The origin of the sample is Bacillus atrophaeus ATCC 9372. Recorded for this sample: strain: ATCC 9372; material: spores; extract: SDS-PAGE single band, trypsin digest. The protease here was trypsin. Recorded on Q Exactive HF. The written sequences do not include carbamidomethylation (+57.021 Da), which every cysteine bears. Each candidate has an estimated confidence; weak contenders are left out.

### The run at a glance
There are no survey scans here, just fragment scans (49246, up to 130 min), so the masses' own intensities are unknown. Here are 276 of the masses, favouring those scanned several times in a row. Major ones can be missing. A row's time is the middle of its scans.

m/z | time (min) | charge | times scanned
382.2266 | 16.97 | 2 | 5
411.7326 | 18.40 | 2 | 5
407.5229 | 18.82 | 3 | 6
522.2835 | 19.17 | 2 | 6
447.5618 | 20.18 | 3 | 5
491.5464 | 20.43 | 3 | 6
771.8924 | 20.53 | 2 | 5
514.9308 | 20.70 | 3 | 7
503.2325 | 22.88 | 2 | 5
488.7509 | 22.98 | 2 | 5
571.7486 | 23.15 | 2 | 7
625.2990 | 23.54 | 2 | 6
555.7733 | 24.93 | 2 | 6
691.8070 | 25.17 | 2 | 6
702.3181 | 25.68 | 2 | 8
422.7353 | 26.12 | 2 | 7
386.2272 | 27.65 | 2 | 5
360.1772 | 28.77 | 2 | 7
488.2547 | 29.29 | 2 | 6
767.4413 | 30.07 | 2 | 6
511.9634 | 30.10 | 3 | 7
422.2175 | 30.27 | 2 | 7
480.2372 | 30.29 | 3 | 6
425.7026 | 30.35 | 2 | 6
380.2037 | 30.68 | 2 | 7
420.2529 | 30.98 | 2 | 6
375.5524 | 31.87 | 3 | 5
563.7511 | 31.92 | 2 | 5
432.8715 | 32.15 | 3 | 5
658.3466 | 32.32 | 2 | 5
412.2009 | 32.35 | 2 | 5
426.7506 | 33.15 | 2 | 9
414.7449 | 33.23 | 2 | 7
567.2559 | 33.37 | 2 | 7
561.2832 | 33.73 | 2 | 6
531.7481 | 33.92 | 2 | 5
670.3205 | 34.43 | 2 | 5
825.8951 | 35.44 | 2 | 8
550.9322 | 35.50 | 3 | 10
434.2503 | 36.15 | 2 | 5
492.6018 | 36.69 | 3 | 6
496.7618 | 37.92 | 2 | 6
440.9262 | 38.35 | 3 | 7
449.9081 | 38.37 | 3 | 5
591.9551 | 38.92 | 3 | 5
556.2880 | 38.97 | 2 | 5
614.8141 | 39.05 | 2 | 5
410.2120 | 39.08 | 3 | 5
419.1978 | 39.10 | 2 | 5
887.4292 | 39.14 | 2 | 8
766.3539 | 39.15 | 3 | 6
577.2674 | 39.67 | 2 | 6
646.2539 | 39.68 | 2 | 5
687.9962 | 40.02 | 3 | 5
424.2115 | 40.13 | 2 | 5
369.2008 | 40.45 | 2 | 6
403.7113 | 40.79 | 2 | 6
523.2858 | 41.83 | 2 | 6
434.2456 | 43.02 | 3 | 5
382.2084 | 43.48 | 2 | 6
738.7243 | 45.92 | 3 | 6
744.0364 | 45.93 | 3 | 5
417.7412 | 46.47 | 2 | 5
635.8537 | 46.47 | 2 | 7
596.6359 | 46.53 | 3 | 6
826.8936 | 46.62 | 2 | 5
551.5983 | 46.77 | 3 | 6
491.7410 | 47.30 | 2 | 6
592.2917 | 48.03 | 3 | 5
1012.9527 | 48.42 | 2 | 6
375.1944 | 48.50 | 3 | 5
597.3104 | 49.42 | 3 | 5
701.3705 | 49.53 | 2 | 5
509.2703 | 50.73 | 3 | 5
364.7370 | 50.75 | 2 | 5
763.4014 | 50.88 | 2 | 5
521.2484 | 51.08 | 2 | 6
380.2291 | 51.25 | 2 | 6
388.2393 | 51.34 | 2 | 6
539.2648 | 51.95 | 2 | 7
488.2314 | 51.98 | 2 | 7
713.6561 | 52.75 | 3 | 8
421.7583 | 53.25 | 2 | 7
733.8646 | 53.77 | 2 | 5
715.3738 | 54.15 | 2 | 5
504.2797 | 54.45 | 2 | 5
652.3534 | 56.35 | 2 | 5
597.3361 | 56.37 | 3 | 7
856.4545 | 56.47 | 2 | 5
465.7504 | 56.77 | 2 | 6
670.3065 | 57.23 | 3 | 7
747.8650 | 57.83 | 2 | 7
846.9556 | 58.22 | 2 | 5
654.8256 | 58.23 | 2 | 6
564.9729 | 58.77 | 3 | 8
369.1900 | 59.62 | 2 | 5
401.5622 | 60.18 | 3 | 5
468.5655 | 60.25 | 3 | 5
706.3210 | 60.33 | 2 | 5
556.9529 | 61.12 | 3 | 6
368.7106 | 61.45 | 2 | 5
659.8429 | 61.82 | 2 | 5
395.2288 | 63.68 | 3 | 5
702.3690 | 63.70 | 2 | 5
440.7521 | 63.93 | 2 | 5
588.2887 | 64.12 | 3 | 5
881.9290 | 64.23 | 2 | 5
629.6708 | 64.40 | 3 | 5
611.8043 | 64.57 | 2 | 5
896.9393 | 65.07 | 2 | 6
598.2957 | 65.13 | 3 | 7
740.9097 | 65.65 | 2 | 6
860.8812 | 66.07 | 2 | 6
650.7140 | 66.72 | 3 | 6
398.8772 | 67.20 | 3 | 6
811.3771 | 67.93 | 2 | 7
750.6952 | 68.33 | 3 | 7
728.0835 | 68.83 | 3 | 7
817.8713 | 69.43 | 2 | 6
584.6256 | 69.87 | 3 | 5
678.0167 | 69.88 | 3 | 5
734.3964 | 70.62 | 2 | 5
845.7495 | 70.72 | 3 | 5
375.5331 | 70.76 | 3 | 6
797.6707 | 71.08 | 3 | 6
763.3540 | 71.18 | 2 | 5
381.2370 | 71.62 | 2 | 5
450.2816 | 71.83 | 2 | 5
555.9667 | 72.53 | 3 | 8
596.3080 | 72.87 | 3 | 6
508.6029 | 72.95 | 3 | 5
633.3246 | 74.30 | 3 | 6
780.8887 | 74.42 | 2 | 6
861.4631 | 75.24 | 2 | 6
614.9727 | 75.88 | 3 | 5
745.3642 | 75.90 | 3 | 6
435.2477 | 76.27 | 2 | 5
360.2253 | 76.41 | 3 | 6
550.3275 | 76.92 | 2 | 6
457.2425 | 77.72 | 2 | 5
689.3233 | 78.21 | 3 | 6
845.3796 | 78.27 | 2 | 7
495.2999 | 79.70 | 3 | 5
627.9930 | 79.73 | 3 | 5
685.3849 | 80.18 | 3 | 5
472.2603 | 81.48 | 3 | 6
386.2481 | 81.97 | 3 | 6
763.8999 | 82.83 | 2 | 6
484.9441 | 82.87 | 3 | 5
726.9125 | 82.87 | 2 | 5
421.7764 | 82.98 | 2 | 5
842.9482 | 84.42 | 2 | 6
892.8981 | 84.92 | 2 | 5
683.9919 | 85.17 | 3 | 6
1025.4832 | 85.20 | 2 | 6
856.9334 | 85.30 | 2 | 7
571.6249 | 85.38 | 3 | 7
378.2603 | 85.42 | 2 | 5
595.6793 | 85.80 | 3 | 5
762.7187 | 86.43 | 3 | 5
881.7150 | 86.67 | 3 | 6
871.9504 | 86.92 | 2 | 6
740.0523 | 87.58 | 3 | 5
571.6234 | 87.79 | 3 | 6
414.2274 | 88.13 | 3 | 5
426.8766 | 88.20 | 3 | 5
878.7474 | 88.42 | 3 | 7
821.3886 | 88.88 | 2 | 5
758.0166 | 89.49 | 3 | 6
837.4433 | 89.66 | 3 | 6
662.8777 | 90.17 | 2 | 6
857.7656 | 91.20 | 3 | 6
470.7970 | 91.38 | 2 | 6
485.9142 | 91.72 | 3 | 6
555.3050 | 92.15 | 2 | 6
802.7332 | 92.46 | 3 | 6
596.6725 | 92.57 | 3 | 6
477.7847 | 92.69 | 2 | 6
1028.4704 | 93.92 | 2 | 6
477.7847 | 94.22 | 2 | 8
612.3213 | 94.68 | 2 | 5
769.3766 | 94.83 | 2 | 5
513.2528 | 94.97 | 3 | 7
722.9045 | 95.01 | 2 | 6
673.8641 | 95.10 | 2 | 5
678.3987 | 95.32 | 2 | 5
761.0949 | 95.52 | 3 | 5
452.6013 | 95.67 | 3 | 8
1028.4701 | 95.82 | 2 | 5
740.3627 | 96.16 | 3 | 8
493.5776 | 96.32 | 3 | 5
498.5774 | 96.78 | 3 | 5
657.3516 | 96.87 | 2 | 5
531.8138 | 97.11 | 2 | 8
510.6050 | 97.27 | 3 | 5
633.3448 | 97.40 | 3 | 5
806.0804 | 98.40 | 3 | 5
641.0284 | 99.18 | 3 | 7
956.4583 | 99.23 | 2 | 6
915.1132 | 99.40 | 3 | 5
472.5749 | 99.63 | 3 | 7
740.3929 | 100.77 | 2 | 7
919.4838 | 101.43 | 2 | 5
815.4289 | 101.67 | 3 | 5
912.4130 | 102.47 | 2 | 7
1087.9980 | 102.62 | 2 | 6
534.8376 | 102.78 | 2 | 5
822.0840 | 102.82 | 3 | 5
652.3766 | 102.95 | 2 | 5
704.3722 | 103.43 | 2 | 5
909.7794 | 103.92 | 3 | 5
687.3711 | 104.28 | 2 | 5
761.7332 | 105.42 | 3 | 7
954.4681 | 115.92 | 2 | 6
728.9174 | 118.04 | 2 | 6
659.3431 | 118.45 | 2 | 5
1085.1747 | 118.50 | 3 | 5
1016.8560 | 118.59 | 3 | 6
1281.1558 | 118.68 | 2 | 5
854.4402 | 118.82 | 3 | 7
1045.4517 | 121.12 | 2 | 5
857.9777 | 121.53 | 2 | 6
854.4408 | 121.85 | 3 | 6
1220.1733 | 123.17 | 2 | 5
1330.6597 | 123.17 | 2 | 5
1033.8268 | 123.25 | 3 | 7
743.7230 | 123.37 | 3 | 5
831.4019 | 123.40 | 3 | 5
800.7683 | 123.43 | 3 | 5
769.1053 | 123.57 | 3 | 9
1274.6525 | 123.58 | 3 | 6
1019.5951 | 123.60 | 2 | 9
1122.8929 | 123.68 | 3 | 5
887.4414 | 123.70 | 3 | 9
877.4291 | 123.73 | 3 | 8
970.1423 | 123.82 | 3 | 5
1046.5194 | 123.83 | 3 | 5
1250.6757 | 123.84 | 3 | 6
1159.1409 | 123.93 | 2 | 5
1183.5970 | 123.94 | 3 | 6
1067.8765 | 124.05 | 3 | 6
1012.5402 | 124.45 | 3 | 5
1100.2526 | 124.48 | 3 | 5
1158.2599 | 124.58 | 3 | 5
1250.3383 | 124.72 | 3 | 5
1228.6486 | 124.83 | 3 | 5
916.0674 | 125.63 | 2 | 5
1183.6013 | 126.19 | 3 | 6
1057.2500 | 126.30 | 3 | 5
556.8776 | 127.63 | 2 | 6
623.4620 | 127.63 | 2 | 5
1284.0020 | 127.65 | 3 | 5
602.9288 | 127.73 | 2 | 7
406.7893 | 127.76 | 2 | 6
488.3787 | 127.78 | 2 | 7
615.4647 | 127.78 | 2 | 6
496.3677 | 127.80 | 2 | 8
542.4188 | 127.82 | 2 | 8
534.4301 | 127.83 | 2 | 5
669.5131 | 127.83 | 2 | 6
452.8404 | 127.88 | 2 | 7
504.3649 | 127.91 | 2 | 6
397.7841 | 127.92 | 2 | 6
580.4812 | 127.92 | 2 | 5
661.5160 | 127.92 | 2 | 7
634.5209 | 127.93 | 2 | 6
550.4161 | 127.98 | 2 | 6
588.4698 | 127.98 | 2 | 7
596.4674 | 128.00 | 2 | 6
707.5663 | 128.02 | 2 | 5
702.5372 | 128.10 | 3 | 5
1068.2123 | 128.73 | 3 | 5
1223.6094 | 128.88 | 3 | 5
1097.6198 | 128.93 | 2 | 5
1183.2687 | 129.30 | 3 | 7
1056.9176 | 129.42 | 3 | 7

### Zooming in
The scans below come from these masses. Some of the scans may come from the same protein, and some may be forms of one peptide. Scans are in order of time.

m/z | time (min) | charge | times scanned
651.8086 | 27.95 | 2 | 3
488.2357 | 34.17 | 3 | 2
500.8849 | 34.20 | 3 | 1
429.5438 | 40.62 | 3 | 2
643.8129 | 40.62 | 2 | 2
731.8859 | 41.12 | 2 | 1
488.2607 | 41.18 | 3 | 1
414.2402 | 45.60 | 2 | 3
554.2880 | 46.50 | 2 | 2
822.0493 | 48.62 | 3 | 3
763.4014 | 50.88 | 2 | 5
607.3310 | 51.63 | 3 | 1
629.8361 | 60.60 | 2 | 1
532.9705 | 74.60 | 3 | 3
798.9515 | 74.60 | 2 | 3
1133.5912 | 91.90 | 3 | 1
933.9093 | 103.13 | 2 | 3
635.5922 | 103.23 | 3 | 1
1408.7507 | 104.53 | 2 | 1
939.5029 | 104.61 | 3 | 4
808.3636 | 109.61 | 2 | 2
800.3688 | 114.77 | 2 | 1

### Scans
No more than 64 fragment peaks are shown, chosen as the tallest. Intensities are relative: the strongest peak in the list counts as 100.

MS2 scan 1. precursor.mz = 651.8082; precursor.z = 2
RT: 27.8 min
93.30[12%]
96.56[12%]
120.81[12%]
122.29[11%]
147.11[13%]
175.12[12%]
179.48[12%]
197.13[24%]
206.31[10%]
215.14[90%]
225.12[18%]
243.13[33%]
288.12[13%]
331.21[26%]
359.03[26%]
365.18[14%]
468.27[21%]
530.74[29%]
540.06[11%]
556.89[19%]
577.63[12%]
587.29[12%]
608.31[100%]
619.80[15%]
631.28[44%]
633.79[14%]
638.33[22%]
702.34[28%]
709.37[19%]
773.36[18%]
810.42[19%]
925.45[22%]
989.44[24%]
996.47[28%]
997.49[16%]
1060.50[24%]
What each peak is: y1 +R 175.12, y3 +GV 331.21, y4 +H 468.27, y6 +SM(ox) 702.34, y7 +A 773.36, y9 +DT 989.44, y10 +A 1060.50, y10++ 530.74, y11++ +L 587.29, b2 +EL 243.13, y6-CH4SO 638.33, y7-CH4SO 709.37, y8-CH4SO 810.42, y9-CH4SO 925.45, b2-H2O 225.12, a2 215.14, int. ADT 288.12
Candidate: ELADTASM(ox)HGVR
Reliability: 0.99
Protein: Bifunctional cytochrome P450/NADPH--P450 reductase (BATR1942_01195, A0ABN3Z921)

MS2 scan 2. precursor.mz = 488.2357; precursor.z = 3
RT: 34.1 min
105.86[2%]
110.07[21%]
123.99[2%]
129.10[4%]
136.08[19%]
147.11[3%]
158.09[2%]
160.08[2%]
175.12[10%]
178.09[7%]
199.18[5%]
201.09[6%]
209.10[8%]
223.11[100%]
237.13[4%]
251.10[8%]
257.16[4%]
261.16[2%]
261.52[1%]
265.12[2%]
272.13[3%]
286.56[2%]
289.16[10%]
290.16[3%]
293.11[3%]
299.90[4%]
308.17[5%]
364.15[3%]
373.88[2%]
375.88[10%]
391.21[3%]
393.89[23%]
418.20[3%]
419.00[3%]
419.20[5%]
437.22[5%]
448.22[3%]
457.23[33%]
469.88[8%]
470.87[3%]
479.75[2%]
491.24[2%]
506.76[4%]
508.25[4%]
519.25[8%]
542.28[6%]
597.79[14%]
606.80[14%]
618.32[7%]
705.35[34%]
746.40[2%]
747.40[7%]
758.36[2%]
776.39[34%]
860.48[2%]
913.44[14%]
What each peak is: y1 +R 175.12, y2 +N 289.16, y3 +E 418.20, y4 +T 519.25, y5 +V 618.32, y6 +S 705.35, y7 +A 776.39, y8 +H 913.44, y8++ 457.23, y9++ +V 506.76, y10++ +A 542.28, y11++ +E 606.80, b2 +SY 251.10, y1-NH3 158.09, y2-NH3 272.13, y8-H2O++ 448.22, y11-H2O++ 597.79, a2 223.11, int. EA 201.09, int. HA 209.10, int. VH 237.13, int. YE-CO 265.12, int. YE 293.11, int. AVH 308.17, int. YEA 364.15, int. EAVH 437.22, immonium H 110.07, immonium Y 136.08
Candidate: SYEAVHASVTENR
Reliability: 0.99
Protein: Bifunctional cytochrome P450/NADPH--P450 reductase (BATR1942_01195, A0ABN3Z921)

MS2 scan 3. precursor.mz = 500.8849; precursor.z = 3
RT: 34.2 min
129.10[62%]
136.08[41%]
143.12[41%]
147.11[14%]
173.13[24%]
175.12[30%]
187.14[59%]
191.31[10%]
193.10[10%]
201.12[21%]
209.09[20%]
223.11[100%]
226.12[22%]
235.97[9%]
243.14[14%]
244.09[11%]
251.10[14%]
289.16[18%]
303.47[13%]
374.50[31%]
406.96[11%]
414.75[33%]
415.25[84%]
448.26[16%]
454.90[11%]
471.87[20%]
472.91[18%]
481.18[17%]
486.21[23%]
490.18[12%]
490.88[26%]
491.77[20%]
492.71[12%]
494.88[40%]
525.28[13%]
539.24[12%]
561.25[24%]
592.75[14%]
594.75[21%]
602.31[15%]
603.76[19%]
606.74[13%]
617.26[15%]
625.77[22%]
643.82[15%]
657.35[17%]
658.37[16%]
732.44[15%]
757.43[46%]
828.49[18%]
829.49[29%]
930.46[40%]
What each peak is: -
Candidate: not identified

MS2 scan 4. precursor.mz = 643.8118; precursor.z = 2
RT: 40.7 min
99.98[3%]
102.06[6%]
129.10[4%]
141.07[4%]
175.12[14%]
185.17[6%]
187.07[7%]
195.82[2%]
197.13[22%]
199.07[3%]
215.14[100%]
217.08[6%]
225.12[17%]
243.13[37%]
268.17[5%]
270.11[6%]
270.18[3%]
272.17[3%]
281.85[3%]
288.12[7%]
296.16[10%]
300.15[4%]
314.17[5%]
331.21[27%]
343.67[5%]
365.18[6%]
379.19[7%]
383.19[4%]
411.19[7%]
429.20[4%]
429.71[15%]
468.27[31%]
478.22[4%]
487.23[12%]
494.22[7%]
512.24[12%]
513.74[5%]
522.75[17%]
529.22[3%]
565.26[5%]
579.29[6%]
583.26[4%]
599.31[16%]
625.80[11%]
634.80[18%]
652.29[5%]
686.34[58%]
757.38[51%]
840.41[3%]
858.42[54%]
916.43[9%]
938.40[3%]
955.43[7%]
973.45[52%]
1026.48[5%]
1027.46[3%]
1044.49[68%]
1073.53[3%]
Against scan 1, this peptide measures about 15.99 Da lighter. Shared peaks include that scan's b2, y1, y3 and y4. Shifted by that mass, divided by the ion's charge: that scan's y6 to 686.34, y7 to 757.38, y9 to 973.45, y10 to 1044.49, y10++ to 522.75.
What each peak is: y1 +R 175.12, y3 +GV 331.21, y4 +H 468.27, y5 +M 599.31, y6 +S 686.34, y6++ 343.67, y7 +A 757.38, y7++ 379.19, y8 +T 858.42, y8++ 429.71, y9 +D 973.45, y9++ 487.23, y10 +A 1044.49, y10++ 522.75, y11++ +L 579.29, b2 +EL 243.13, b3 +A 314.17, b4 +D 429.20, y8-H2O 840.41, y9-H2O 955.43, y9-H2O++ 478.22, y10-H2O 1026.48, y10-NH3 1027.46, y10-H2O++ 513.74, b2-H2O 225.12, b3-H2O 296.16, b4-H2O 411.19, b5-H2O 512.24, b9-H2O 938.40, a1 102.06, a2 215.14, prec-H2O++ 634.80, int. AD 187.07, int. DT-H2O 199.07, int. DT 217.08, int. ADT-H2O 270.11, int. ADT 288.12, int. LAD 300.15
Candidate: ELADTASMHGVR
Reliability: 0.99
Protein: Bifunctional cytochrome P450/NADPH--P450 reductase (BATR1942_01195, A0ABN3Z921)

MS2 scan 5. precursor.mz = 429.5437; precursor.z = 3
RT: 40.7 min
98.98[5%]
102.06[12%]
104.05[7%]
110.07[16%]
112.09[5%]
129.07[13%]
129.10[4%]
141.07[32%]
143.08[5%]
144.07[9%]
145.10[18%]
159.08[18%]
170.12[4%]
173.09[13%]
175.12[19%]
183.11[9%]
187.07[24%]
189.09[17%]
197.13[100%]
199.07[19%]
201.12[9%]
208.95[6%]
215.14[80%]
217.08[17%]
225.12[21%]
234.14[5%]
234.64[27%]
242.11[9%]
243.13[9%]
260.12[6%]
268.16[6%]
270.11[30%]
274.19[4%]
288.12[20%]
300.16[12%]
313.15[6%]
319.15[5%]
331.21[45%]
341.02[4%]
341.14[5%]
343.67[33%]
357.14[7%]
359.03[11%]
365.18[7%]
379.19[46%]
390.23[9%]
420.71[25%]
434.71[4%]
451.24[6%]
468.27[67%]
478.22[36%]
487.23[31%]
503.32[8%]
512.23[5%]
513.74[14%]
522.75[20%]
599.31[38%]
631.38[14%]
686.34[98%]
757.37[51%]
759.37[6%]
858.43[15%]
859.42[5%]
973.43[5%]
Same neutral mass as scan 4, in a different charge state and at about the same time. Recurring here: scan 4's y5, y6, y6++, y7, y7++, y8, y9++ and y10++.
What each peak is: y1 +R 175.12, y2 +V 274.19, y3 +G 331.21, y4 +H 468.27, y4++ 234.64, y5 +M 599.31, y5++ 300.16, y6 +S 686.34, y6++ 343.67, y7 +A 757.37, y7++ 379.19, y8 +T 858.43, y9++ +D 487.23, y10++ +A 522.75, b2 +EL 243.13, y4-NH3 451.24, y8-H2O++ 420.71, y9-H2O++ 478.22, y10-H2O++ 513.74, b2-H2O 225.12, b5-H2O 512.23, a1 102.06, a2 215.14, int. AS-H2O 141.07, int. TA-CO 145.10, int. AS 159.08, int. TA 173.09, int. AD 187.07, int. DT-CO 189.09, int. DT-H2O 199.07, int. DT 217.08, int. TAS-H2O 242.11, int. TAS 260.12, int. ADT-H2O 270.11, int. ADT 288.12, immonium M 104.05, immonium H 110.07, immonium R-NH3 112.09
Candidate: ELADTASMHGVR
Reliability: 0.99
Protein: Bifunctional cytochrome P450/NADPH--P450 reductase (BATR1942_01195, A0ABN3Z921)

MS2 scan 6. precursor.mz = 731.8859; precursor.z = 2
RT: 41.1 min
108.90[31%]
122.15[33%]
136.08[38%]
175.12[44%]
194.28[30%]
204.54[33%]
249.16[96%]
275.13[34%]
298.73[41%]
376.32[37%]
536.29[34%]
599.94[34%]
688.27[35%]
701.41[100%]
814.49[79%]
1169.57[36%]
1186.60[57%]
What each peak is: y1 +R 175.12, y7 701.41, y8 +L 814.49, y10++ +EQ 536.29, y11 +D 1186.60, y11-NH3 1169.57, a2 249.16, immonium Y 136.08
Candidate: YIDEQLAQKGAAR
Reliability: 0.90
Protein: Bifunctional cytochrome P450/NADPH--P450 reductase (BATR1942_01195, A0ABN3Z921)

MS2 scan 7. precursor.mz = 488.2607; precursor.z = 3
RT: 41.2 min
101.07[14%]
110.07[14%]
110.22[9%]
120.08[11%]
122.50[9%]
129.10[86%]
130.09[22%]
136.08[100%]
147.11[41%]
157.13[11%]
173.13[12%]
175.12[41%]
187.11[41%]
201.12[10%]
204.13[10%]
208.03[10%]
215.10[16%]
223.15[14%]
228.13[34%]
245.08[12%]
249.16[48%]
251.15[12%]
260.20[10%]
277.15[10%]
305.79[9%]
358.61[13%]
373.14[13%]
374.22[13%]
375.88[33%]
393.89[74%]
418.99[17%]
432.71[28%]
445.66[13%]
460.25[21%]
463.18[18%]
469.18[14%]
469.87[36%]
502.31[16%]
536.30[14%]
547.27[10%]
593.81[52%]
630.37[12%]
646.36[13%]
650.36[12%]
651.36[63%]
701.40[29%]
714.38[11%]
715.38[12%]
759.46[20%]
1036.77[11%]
Same neutral mass as scan 6, in a different charge state and at about the same time. Recurring here: that scan's y1, y7 and y10++.
What each peak is: y1 +R 175.12, y4 +GAA 374.22, y5 +K 502.31, y6 +Q 630.37, y7 +A 701.40, y10++ +EQL 536.30, y11++ +D 593.81, y12++ +I 650.36, b2 +YI 277.15, a2 249.16, int. DEQ 373.14, immonium Q 101.07, immonium Y 136.08
Candidate: YIDEQLAQKGAAR
Reliability: 0.99
Protein: Bifunctional cytochrome P450/NADPH--P450 reductase (BATR1942_01195, A0ABN3Z921)

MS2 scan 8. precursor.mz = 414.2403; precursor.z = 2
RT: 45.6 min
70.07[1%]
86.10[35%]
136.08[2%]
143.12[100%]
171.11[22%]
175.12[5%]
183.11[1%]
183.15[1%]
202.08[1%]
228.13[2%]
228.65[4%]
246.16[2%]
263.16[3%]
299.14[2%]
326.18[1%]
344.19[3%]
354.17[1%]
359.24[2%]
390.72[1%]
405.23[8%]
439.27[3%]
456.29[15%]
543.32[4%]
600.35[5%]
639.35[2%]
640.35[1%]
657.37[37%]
What each peak is: y1 +R 175.12, y2 +A 246.16, y3 +L 359.24, y4 +P 456.29, y4++ 228.65, y5 +S 543.32, y6 +G 600.35, y7 +G 657.37, b2 +GL 171.11, b3 +G 228.13, y4-NH3 439.27, y5-H2O++ 263.16, y7-H2O 639.35, y7-NH3 640.35, b5-H2O 354.17, a2 143.12, prec-H2O++ 405.23, int. GGS 202.08, immonium P 70.07, immonium L/I 86.10
Candidate: GLGGSPLAR
Reliability: 0.99
Protein: Bifunctional cytochrome P450/NADPH--P450 reductase (BATR1942_01195, A0ABN3Z921)

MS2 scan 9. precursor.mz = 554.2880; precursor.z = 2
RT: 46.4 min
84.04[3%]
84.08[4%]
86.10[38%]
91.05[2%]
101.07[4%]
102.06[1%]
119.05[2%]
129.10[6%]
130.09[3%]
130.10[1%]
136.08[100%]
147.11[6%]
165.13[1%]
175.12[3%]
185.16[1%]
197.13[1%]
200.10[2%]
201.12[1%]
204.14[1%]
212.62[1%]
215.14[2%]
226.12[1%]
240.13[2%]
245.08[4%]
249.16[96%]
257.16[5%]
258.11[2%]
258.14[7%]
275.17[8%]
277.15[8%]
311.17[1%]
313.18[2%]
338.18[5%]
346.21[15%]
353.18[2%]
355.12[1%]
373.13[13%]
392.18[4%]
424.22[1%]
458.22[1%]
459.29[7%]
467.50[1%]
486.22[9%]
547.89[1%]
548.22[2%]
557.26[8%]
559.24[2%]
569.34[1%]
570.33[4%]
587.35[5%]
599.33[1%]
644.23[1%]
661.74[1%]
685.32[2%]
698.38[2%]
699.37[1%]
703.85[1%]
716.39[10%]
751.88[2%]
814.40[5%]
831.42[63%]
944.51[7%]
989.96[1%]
Relative to scan 6, the neutral mass is about 355.20 Da lighter. Shifted by that mass: that scan's y7 to 346.21 (y3 here), y8 to 459.29 (y4 here), y11 to 831.42 (y7 here).
What each peak is: y1 +K 147.11, y2 +Q 275.17, y3 +A 346.21, y4 +L 459.29, y5 +Q 587.35, y6 +E 716.39, y7 +D 831.42, y8 +I 944.51, b2 +YI 277.15, b3 +D 392.18, y1-H2O 129.10, y1-NH3 130.09, y2-H2O 257.16, y2-NH3 258.14, y5-NH3 570.33, y6-H2O 698.38, y6-NH3 699.37, y7-NH3 814.40, a2 249.16, int. AQ 200.10, int. DE 245.08, int. QLA 313.18, int. DEQ-H2O 355.12, int. DEQ 373.13, int. IDEQ 486.22, immonium E-H2O 84.04, immonium K-NH3 84.08, immonium L/I 86.10, immonium Q 101.07, immonium E 102.06, immonium Y 136.08
Candidate: YIDEQLAQK
Reliability: 0.99
Protein: Bifunctional cytochrome P450/NADPH--P450 reductase (BATR1942_01195, A0ABN3Z921)

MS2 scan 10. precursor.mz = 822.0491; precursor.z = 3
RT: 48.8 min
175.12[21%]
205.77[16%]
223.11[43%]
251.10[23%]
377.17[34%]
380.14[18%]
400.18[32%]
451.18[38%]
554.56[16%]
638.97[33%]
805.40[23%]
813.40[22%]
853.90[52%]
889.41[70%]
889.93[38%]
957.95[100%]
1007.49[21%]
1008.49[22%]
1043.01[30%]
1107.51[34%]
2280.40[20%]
Against scan 2, the neutral mass is about 1001.44 Da heavier. Shared peaks include that scan's b2 and y1. Shifted by that mass, divided by the ion's charge: scan 2's y8++ to 957.95 (y17++ here), y9++ to 1007.49 (y18++ here), y10++ to 1043.01 (y19++ here), y11++ to 1107.51 (y20++ here).
What each peak is: y1 +R 175.12, y3 +SD 377.17, y15++ 853.90, y16++ +A 889.41, y17++ +H 957.95, y18++ +V 1007.49, y19++ +A 1043.01, y20++ +E 1107.51, b2 +SY 251.10, b3 +E 380.14, b4 +A 451.18, a2 223.11
Candidate: SYEAVHASVTENRELQSADSDR
Reliability: 0.90
Protein: Bifunctional cytochrome P450/NADPH--P450 reductase (BATR1942_01195, A0ABN3Z921)

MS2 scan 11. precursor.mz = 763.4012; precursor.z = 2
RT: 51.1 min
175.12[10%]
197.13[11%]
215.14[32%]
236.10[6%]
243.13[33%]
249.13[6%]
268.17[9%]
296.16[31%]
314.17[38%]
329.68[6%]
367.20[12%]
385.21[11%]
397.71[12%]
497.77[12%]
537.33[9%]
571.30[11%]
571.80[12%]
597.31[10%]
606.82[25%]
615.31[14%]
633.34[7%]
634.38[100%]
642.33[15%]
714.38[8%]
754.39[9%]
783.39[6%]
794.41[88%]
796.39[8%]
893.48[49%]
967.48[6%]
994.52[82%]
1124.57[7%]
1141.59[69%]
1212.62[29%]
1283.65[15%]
What each peak is: y1 +R 175.12, y4 +PHK 537.33, y5 +P 634.38, y6 +C 794.41, y6++ 397.71, y7 +V 893.48, y8 +T 994.52, y8++ 497.77, y9 +F 1141.59, y9++ 571.30, y10 +A 1212.62, y10++ 606.82, y11 +A 1283.65, y11++ 642.33, b2 +EL 243.13, b3 +A 314.17, b4 +A 385.21, y9-NH3 1124.57, y11-H2O++ 633.34, b3-H2O 296.16, b4-H2O 367.20, b6-H2O 615.31, b7-H2O 714.38, a2 215.14, prec-H2O++ 754.39, int. FT 249.13
Candidate: ELAAFTVCPPHKR
Reliability: 0.99
Protein: Bifunctional cytochrome P450/NADPH--P450 reductase (BATR1942_01195, A0ABN3Z921)

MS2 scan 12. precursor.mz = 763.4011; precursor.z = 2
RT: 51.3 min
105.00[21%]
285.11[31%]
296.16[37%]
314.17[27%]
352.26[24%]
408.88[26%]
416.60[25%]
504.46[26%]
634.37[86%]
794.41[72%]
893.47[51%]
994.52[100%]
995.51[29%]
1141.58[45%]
The same precursor as scan 11 and at about the same time. The peaks in common include scan 11's b3, y5, y6, y7, y8 and y9.
What each peak is: y5 634.37, y6 +C 794.41, y7 +V 893.47, y8 +T 994.52, y9 +F 1141.58, b3 +ELA 314.17, b3-H2O 296.16
Candidate: ELAAFTVCPPHKR
Reliability: 0.99
Protein: Bifunctional cytochrome P450/NADPH--P450 reductase (BATR1942_01195, A0ABN3Z921)

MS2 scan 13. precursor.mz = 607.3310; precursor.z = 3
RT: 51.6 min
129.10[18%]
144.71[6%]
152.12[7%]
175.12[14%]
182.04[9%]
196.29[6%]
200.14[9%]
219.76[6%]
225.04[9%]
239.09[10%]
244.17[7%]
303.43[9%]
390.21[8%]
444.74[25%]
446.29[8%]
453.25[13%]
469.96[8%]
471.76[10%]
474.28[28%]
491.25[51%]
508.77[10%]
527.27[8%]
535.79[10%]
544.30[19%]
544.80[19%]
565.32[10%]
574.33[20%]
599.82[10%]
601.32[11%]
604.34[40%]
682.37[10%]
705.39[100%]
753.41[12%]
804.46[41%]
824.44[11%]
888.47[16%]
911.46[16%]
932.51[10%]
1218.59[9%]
What each peak is: y1 +R 175.12, y4 +ASG 390.21, y5 +T 491.25, y6 +L 604.34, y7 +T 705.39, y8 +V 804.46, y9 +Q 932.51, y12 +GND 1218.59, b4 474.28, b8 888.47, b8++ 444.74, b9++ +Q 508.77, b11-H2O++ 599.82, prec-H2O+++ 601.32
Candidate: RFGLKGNDQVTLTASGR
Reliability: 0.99
Protein: Bifunctional cytochrome P450/NADPH--P450 reductase (BATR1942_01195, A0ABN3Z921)

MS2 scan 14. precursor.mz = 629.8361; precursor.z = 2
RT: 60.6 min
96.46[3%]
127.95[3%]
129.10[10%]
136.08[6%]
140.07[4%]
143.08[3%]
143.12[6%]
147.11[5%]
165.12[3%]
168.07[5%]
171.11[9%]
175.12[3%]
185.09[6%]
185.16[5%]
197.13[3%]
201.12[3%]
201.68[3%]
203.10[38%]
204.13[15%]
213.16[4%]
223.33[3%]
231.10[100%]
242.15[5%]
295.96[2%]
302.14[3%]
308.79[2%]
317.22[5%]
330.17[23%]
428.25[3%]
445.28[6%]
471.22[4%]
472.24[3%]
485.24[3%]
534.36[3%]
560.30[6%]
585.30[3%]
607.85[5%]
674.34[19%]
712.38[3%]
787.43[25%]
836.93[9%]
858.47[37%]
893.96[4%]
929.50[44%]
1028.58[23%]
What each peak is: y1 +K 147.11, y2 +G 204.13, y3 +I 317.22, y4 +Q 445.28, y5 +D 560.30, y6 +N 674.34, y7 +L 787.43, y8 +A 858.47, y9 +A 929.50, y10 +V 1028.58, b2 +TE 231.10, b3 +V 330.17, b5 +AA 472.24, y1-H2O 129.10, y4-NH3 428.25, a2 203.10, int. AA 143.08, int. VA-CO 143.12, int. VA 171.11, int. QI 242.15, int. LNDQ 471.22
Candidate: TEVAALNDQIGK
Reliability: 0.99
Protein: Bifunctional cytochrome P450/NADPH--P450 reductase (BATR1942_01195, A0ABN3Z921)

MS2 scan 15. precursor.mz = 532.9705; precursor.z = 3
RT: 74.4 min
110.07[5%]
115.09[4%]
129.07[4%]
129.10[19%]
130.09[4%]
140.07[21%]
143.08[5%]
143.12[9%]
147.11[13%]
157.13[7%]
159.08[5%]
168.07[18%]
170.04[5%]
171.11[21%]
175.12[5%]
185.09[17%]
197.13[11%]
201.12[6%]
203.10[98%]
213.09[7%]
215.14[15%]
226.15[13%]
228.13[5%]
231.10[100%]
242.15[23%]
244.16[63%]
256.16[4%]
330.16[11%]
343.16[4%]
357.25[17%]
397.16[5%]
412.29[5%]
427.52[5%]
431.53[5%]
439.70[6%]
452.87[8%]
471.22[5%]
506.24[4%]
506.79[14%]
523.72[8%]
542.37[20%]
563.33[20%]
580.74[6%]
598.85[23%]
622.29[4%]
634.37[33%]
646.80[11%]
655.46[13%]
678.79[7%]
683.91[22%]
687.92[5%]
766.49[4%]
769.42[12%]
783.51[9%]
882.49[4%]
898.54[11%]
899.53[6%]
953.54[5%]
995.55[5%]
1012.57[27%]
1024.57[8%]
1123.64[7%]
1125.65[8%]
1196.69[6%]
Compared with scan 14, the neutral mass is about 338.23 Da heavier. Recurring here: scan 14's b2, b3 and y1. Moved by the same mass: scan 14's y2 to 542.37 (y5 here), y4 to 783.51 (y7 here), y5 to 898.54 (y8 here), y6 to 1012.57 (y9 here), y7 to 1125.65 (y10 here).
What each peak is: y1 +K 147.11, y2 +P 244.16, y3 +L 357.25, y5 +GK 542.37, y7 +QI 783.51, y8 +D 898.54, y9 +N 1012.57, y9++ 506.79, y10 +L 1125.65, y10++ 563.33, y11 +A 1196.69, y11++ 598.85, y12++ +A 634.37, y13++ +V 683.91, b2 +TE 231.10, b3 +V 330.16, y1-H2O 129.10, y1-NH3 130.09, y2-H2O 226.15, y7-NH3 766.49, y9-NH3 995.55, b2-H2O 213.09, a2 203.10, int. AA-CO 115.09, int. AA 143.08, int. VA-CO 143.12, int. VA 171.11, int. LN 228.13, int. QI 242.15, int. AAL 256.16, int. LND 343.16, int. IGKL 412.29, int. LNDQ 471.22
Candidate: TEVAALNDQIGKLPK
Reliability: 0.99
Protein: Bifunctional cytochrome P450/NADPH--P450 reductase (BATR1942_01195, A0ABN3Z921)

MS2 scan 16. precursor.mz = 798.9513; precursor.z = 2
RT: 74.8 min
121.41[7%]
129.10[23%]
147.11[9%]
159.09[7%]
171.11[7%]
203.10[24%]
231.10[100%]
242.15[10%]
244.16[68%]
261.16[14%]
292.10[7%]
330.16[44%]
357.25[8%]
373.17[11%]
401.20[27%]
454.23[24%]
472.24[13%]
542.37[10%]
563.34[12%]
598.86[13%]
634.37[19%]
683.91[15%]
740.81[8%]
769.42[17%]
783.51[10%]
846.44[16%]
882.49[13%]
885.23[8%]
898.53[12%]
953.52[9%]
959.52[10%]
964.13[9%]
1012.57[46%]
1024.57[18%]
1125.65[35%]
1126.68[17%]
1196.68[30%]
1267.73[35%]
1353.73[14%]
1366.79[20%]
The same neutral mass as scan 15, at another charge and at about the same time. The peaks in common include scan 15's y8, y9, y10, y10++, y11, y11++, y12++ and y13++.
What each peak is: y1 +K 147.11, y2 +P 244.16, y3 +L 357.25, y5 +GK 542.37, y7 +QI 783.51, y8 +D 898.53, y9 +N 1012.57, y10 +L 1125.65, y10++ 563.34, y11 +A 1196.68, y11++ 598.86, y12 +A 1267.73, y12++ 634.37, y13 +V 1366.79, y13++ 683.91, b2 +TE 231.10, b3 +V 330.16, b4 +A 401.20, b5 +A 472.24, b13 1353.73, y1-H2O 129.10, b5-H2O 454.23, a2 203.10, int. VA 171.11, int. QI 242.15
Candidate: TEVAALNDQIGKLPK
Reliability: 0.99
Protein: Bifunctional cytochrome P450/NADPH--P450 reductase (BATR1942_01195, A0ABN3Z921)

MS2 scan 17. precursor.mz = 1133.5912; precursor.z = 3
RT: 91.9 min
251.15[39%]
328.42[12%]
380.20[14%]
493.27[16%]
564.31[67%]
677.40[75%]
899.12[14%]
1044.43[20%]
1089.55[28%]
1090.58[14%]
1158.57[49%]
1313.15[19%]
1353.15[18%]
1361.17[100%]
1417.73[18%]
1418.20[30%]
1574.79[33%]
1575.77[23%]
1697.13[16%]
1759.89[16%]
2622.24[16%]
What each peak is: y10 1158.57, y25++ 1361.17, y26++ +L 1417.73, b2 +HI 251.15, b3 +E 380.20, b4 +I 493.27, b5 +A 564.31, b6 +L 677.40, b25++ 1313.15
Candidate: HIEIALPPGVTYQEGDHLGVLPSNSQEKVNR with an M+1 precursor
Reliability: 0.60
Protein: Bifunctional cytochrome P450/NADPH--P450 reductase (BATR1942_01195, A0ABN3Z921), if the peptide is right

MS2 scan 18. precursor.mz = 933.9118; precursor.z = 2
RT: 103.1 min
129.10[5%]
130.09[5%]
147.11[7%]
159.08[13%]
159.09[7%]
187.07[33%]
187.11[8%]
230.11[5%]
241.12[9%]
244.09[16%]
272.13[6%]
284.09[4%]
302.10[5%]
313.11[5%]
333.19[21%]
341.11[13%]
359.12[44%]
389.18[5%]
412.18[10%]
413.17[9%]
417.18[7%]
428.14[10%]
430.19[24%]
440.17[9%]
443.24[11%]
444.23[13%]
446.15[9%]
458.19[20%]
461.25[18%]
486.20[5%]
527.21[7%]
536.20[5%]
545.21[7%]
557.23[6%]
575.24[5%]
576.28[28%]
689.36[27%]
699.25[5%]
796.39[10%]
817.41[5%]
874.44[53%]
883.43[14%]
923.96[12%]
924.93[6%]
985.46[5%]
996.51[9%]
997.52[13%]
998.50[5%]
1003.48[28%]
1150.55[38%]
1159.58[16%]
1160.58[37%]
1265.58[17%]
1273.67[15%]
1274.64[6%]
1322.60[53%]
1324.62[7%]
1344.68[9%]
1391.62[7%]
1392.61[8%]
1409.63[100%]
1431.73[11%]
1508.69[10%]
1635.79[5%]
What each peak is: y1 +K 147.11, y2 +W 333.19, y3 +Q 461.25, y4 +D 576.28, y5 +L 689.36, y7 +GQ 874.44, y8 +E 1003.48, y9 +F 1150.55, y10 +D 1265.58, y11 +G 1322.60, y12 +S 1409.63, y13 +V 1508.69, b2 +GE 187.07, b3 +G 244.09, b4 +D 359.12, b5 +V 458.19, b6 +S 545.21, y1-H2O 129.10, y1-NH3 130.09, y3-H2O 443.24, y3-NH3 444.23, y8-H2O 985.46, y12-H2O 1391.62, y12-NH3 1392.61, b4-H2O 341.11, b5-H2O 440.17, b6-H2O 527.21, b8-H2O 699.25, a2 159.08, a5 430.19, int. VS 187.11, int. GDV 272.13, int. EGD-H2O 284.09, int. EGD 302.10, immonium W 159.09
Candidate: GEGDVSGDFEGQLDQWK
Reliability: 0.99
Protein: Bifunctional cytochrome P450/NADPH--P450 reductase (BATR1942_01195, A0ABN3Z921)
Looks chimeric with: QTGFSAIYLSGAAYTASR (2+, m/z 932.47): b2 230.11, y8 796.39, y9 883.43, y10 996.51, y11 1159.58

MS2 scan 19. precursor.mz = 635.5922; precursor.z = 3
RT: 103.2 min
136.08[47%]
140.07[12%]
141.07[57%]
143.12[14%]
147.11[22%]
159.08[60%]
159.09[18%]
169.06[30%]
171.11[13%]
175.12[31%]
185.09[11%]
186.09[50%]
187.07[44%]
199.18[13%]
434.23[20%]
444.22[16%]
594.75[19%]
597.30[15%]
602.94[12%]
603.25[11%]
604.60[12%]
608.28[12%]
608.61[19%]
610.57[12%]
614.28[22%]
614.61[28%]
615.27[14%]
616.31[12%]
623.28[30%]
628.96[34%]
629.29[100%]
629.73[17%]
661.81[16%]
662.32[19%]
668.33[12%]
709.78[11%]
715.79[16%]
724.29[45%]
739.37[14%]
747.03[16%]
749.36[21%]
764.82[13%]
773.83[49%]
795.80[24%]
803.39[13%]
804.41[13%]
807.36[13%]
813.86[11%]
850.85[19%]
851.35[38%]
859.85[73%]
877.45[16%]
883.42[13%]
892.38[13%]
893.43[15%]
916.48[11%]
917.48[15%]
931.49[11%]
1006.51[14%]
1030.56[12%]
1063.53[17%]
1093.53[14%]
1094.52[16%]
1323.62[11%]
What each peak is: -
Candidate: no reliable match

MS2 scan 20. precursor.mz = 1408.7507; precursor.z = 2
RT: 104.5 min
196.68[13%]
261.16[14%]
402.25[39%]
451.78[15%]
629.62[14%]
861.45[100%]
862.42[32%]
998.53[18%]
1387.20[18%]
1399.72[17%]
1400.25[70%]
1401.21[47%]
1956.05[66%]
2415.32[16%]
What each peak is: y4 402.25, y9 861.45, b10 998.53, b19 1956.05, prec-H2O++ 1399.72, prec-NH3++ 1400.25
Candidate: SASIVGVNNRPLLVLYGSDTGTAEGVAR
Reliability: 0.60
Protein: Bifunctional cytochrome P450/NADPH--P450 reductase (BATR1942_01195, A0ABN3Z921), if the peptide is right

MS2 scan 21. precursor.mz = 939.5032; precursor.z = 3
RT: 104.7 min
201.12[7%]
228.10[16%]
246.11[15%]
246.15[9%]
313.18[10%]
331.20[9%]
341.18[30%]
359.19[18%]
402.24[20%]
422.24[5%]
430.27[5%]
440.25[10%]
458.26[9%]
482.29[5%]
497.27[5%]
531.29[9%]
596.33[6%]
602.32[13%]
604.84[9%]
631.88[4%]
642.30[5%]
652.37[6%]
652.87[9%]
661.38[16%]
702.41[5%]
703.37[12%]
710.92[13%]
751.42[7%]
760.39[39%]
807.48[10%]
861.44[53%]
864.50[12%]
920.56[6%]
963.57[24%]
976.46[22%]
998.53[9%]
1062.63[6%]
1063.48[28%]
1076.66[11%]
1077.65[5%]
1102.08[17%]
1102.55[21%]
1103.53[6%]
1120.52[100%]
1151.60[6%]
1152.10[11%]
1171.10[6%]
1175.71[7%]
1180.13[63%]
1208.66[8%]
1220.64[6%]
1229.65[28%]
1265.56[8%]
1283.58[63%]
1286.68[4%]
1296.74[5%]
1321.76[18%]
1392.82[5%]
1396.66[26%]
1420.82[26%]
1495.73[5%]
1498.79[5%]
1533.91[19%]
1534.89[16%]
What each peak is: y2 +AR 246.15, y4 +GV 402.24, y5 +E 531.29, y6 +A 602.32, y7 +T 703.37, y8 +G 760.39, y9 +T 861.44, y10 +D 976.46, y11 +S 1063.48, y12 +G 1120.52, y13 +Y 1283.58, y13++ 642.30, y14 +L 1396.66, y15 +V 1495.73, y21++ 1102.08, y22++ +V 1151.60, y23++ +G 1180.13, y24++ +V 1229.65, b3 +SAS 246.11, b4 +I 359.19, b5 +V 458.26, b10 998.53, b12 +PL 1208.66, b12++ 604.84, b13 +L 1321.76, b13++ 661.38, b14 +V 1420.82, b14++ 710.92, b15 +L 1533.91, y13-H2O 1265.56, y23-H2O++ 1171.10, y24-H2O++ 1220.64, b3-H2O 228.10, b4-H2O 341.18, b5-H2O 440.25, b6-H2O 497.27, b7-H2O 596.33, b13-H2O++ 652.37, b13-NH3++ 652.87, b14-NH3++ 702.41, a4 331.20, a5 430.27, int. SI 201.12, y22++ isotope 1152.10
Candidate: SASIVGVNNRPLLVLYGSDTGTAEGVAR
Reliability: 0.99
Protein: Bifunctional cytochrome P450/NADPH--P450 reductase (BATR1942_01195, A0ABN3Z921)

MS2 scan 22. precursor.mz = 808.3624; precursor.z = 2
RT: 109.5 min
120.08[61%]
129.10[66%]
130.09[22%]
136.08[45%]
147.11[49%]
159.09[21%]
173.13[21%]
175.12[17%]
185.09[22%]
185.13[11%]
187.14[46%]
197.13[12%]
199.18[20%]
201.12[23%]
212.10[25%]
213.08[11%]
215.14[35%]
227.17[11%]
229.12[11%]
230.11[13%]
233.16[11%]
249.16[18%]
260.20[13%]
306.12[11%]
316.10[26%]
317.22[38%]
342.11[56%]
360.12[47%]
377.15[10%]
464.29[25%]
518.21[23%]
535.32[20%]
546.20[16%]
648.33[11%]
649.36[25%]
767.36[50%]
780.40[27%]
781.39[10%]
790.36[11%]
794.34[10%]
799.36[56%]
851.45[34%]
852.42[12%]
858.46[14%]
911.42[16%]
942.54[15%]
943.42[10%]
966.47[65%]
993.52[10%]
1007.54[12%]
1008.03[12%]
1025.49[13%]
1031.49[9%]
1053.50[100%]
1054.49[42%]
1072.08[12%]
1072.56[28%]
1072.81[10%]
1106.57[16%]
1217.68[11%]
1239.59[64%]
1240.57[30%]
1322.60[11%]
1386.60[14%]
What each peak is: y1 +K 147.11, y2 +L 260.20, y3 +G 317.22, y4 +F 464.29, y5 +A 535.32, y6 +N 649.36, y7 +M 780.40, y8 +A 851.45, y9 +D 966.47, y10 +S 1053.50, y11 +W 1239.59, y12 +M(ox) 1386.60, b2 +QT 230.11, b3 +M(ox) 377.15, y1-H2O 129.10, y1-NH3 130.09, b2-H2O 212.10, b2-NH3 213.08, b3-NH3 360.12, b4-NH3 546.20, prec-H2O++ 799.36, immonium F 120.08, immonium W 159.09
Candidate: QTM(ox)WSDAMNAFGLK
Reliability: 0.99
Protein: Bifunctional cytochrome P450/NADPH--P450 reductase (BATR1942_01195, A0ABN3Z921)

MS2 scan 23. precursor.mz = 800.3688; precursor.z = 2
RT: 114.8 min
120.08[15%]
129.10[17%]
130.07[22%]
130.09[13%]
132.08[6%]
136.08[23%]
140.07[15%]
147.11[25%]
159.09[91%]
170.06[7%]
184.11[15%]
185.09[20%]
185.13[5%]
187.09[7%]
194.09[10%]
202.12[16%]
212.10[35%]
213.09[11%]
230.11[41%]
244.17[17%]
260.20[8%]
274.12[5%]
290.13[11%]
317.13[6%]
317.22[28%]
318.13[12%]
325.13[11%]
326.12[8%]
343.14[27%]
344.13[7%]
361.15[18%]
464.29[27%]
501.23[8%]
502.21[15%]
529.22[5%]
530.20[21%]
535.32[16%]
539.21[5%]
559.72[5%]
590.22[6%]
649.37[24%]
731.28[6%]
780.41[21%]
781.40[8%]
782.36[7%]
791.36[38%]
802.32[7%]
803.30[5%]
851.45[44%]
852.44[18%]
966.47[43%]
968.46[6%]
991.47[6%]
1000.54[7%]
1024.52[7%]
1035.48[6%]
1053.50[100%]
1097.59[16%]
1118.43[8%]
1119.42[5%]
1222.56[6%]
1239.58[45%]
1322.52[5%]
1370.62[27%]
Against scan 22, the neutral mass is about 15.99 Da lighter. Recurring here: that scan's y4, y5, y6, y7, y8, y9, y10 and y11. Moved by the same mass: that scan's b3 to 361.15, y12 to 1370.62.
What each peak is: y1 +K 147.11, y2 +L 260.20, y3 +G 317.22, y4 +F 464.29, y5 +A 535.32, y6 +N 649.37, y7 +M 780.41, y8 +A 851.45, y9 +D 966.47, y10 +S 1053.50, y11 +W 1239.58, y12 +M 1370.62, b2 +QT 230.11, b3 +M 361.15, y1-H2O 129.10, y1-NH3 130.09, y11-NH3 1222.56, b2-H2O 212.10, b2-NH3 213.09, b3-H2O 343.14, b3-NH3 344.13, b4-H2O 529.22, b4-NH3 530.20, b6-H2O 731.28, b7-H2O 802.32, b7-NH3 803.30, b10-H2O 1118.43, b10-NH3 1119.42, b12-H2O 1322.52, a2 202.12, prec-H2O++ 791.36, int. WS 274.12, int. MW-CO 290.13, int. AMN 317.13, int. MW 318.13, immonium F 120.08, immonium W 159.09
Candidate: QTMWSDAMNAFGLK
Reliability: 0.99
Protein: Bifunctional cytochrome P450/NADPH--P450 reductase (BATR1942_01195, A0ABN3Z921)

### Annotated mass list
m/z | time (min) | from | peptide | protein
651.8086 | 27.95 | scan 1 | ELADTASM(ox)HGVR | Bifunctional cytochrome P450/NADPH--P450 reductase (A0ABN3Z921)
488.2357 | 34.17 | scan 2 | SYEAVHASVTENR | Bifunctional cytochrome P450/NADPH--P450 reductase (A0ABN3Z921)
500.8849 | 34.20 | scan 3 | unlabelled | -
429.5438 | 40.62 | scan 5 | ELADTASMHGVR | Bifunctional cytochrome P450/NADPH--P450 reductase (A0ABN3Z921)
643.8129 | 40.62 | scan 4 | ELADTASMHGVR | Bifunctional cytochrome P450/NADPH--P450 reductase (A0ABN3Z921)
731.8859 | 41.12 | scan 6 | YIDEQLAQKGAAR | Bifunctional cytochrome P450/NADPH--P450 reductase (A0ABN3Z921)
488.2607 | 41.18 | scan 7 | YIDEQLAQKGAAR | Bifunctional cytochrome P450/NADPH--P450 reductase (A0ABN3Z921)
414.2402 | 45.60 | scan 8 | GLGGSPLAR | Bifunctional cytochrome P450/NADPH--P450 reductase (A0ABN3Z921)
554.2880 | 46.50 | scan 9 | YIDEQLAQK | Bifunctional cytochrome P450/NADPH--P450 reductase (A0ABN3Z921)
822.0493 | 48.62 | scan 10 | SYEAVHASVTENRELQSADSDR | Bifunctional cytochrome P450/NADPH--P450 reductase (A0ABN3Z921)
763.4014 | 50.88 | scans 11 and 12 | ELAAFTVCPPHKR | Bifunctional cytochrome P450/NADPH--P450 reductase (A0ABN3Z921)
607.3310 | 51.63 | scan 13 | RFGLKGNDQVTLTASGR | Bifunctional cytochrome P450/NADPH--P450 reductase (A0ABN3Z921)
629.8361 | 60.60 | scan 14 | TEVAALNDQIGK | Bifunctional cytochrome P450/NADPH--P450 reductase (A0ABN3Z921)
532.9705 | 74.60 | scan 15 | TEVAALNDQIGKLPK | Bifunctional cytochrome P450/NADPH--P450 reductase (A0ABN3Z921)
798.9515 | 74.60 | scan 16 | TEVAALNDQIGKLPK | Bifunctional cytochrome P450/NADPH--P450 reductase (A0ABN3Z921)
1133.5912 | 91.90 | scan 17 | HIEIALPPGVTYQEGDHLGVLPSNSQEKVNR with an M+1 precursor (uncertain) | Bifunctional cytochrome P450/NADPH--P450 reductase (A0ABN3Z921), if the peptide is right
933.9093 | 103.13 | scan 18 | GEGDVSGDFEGQLDQWK | Bifunctional cytochrome P450/NADPH--P450 reductase (A0ABN3Z921)
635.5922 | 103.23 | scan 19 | unlabelled | -
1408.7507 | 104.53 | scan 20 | SASIVGVNNRPLLVLYGSDTGTAEGVAR (uncertain) | Bifunctional cytochrome P450/NADPH--P450 reductase (A0ABN3Z921), if the peptide is right
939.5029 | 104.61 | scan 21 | SASIVGVNNRPLLVLYGSDTGTAEGVAR | Bifunctional cytochrome P450/NADPH--P450 reductase (A0ABN3Z921)
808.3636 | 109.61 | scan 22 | QTM(ox)WSDAMNAFGLK | Bifunctional cytochrome P450/NADPH--P450 reductase (A0ABN3Z921)
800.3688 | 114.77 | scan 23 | QTMWSDAMNAFGLK | Bifunctional cytochrome P450/NADPH--P450 reductase (A0ABN3Z921)

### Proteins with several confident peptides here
- Scans 1, 2, 4, 5, 6, 7, 8, 9, 10, 11, 12, 13, 14, 15, 16, 18, 21, 22 and 23: 13 peptides of Bifunctional cytochrome P450/NADPH--P450 reductase (BATR1942_01195, A0ABN3Z921). These scans cover residues 482-536, 595-607, 612-642, 661-691, 729-745 and 779-791 of its 1061 residues. Scans 17 and 20 may belong here too.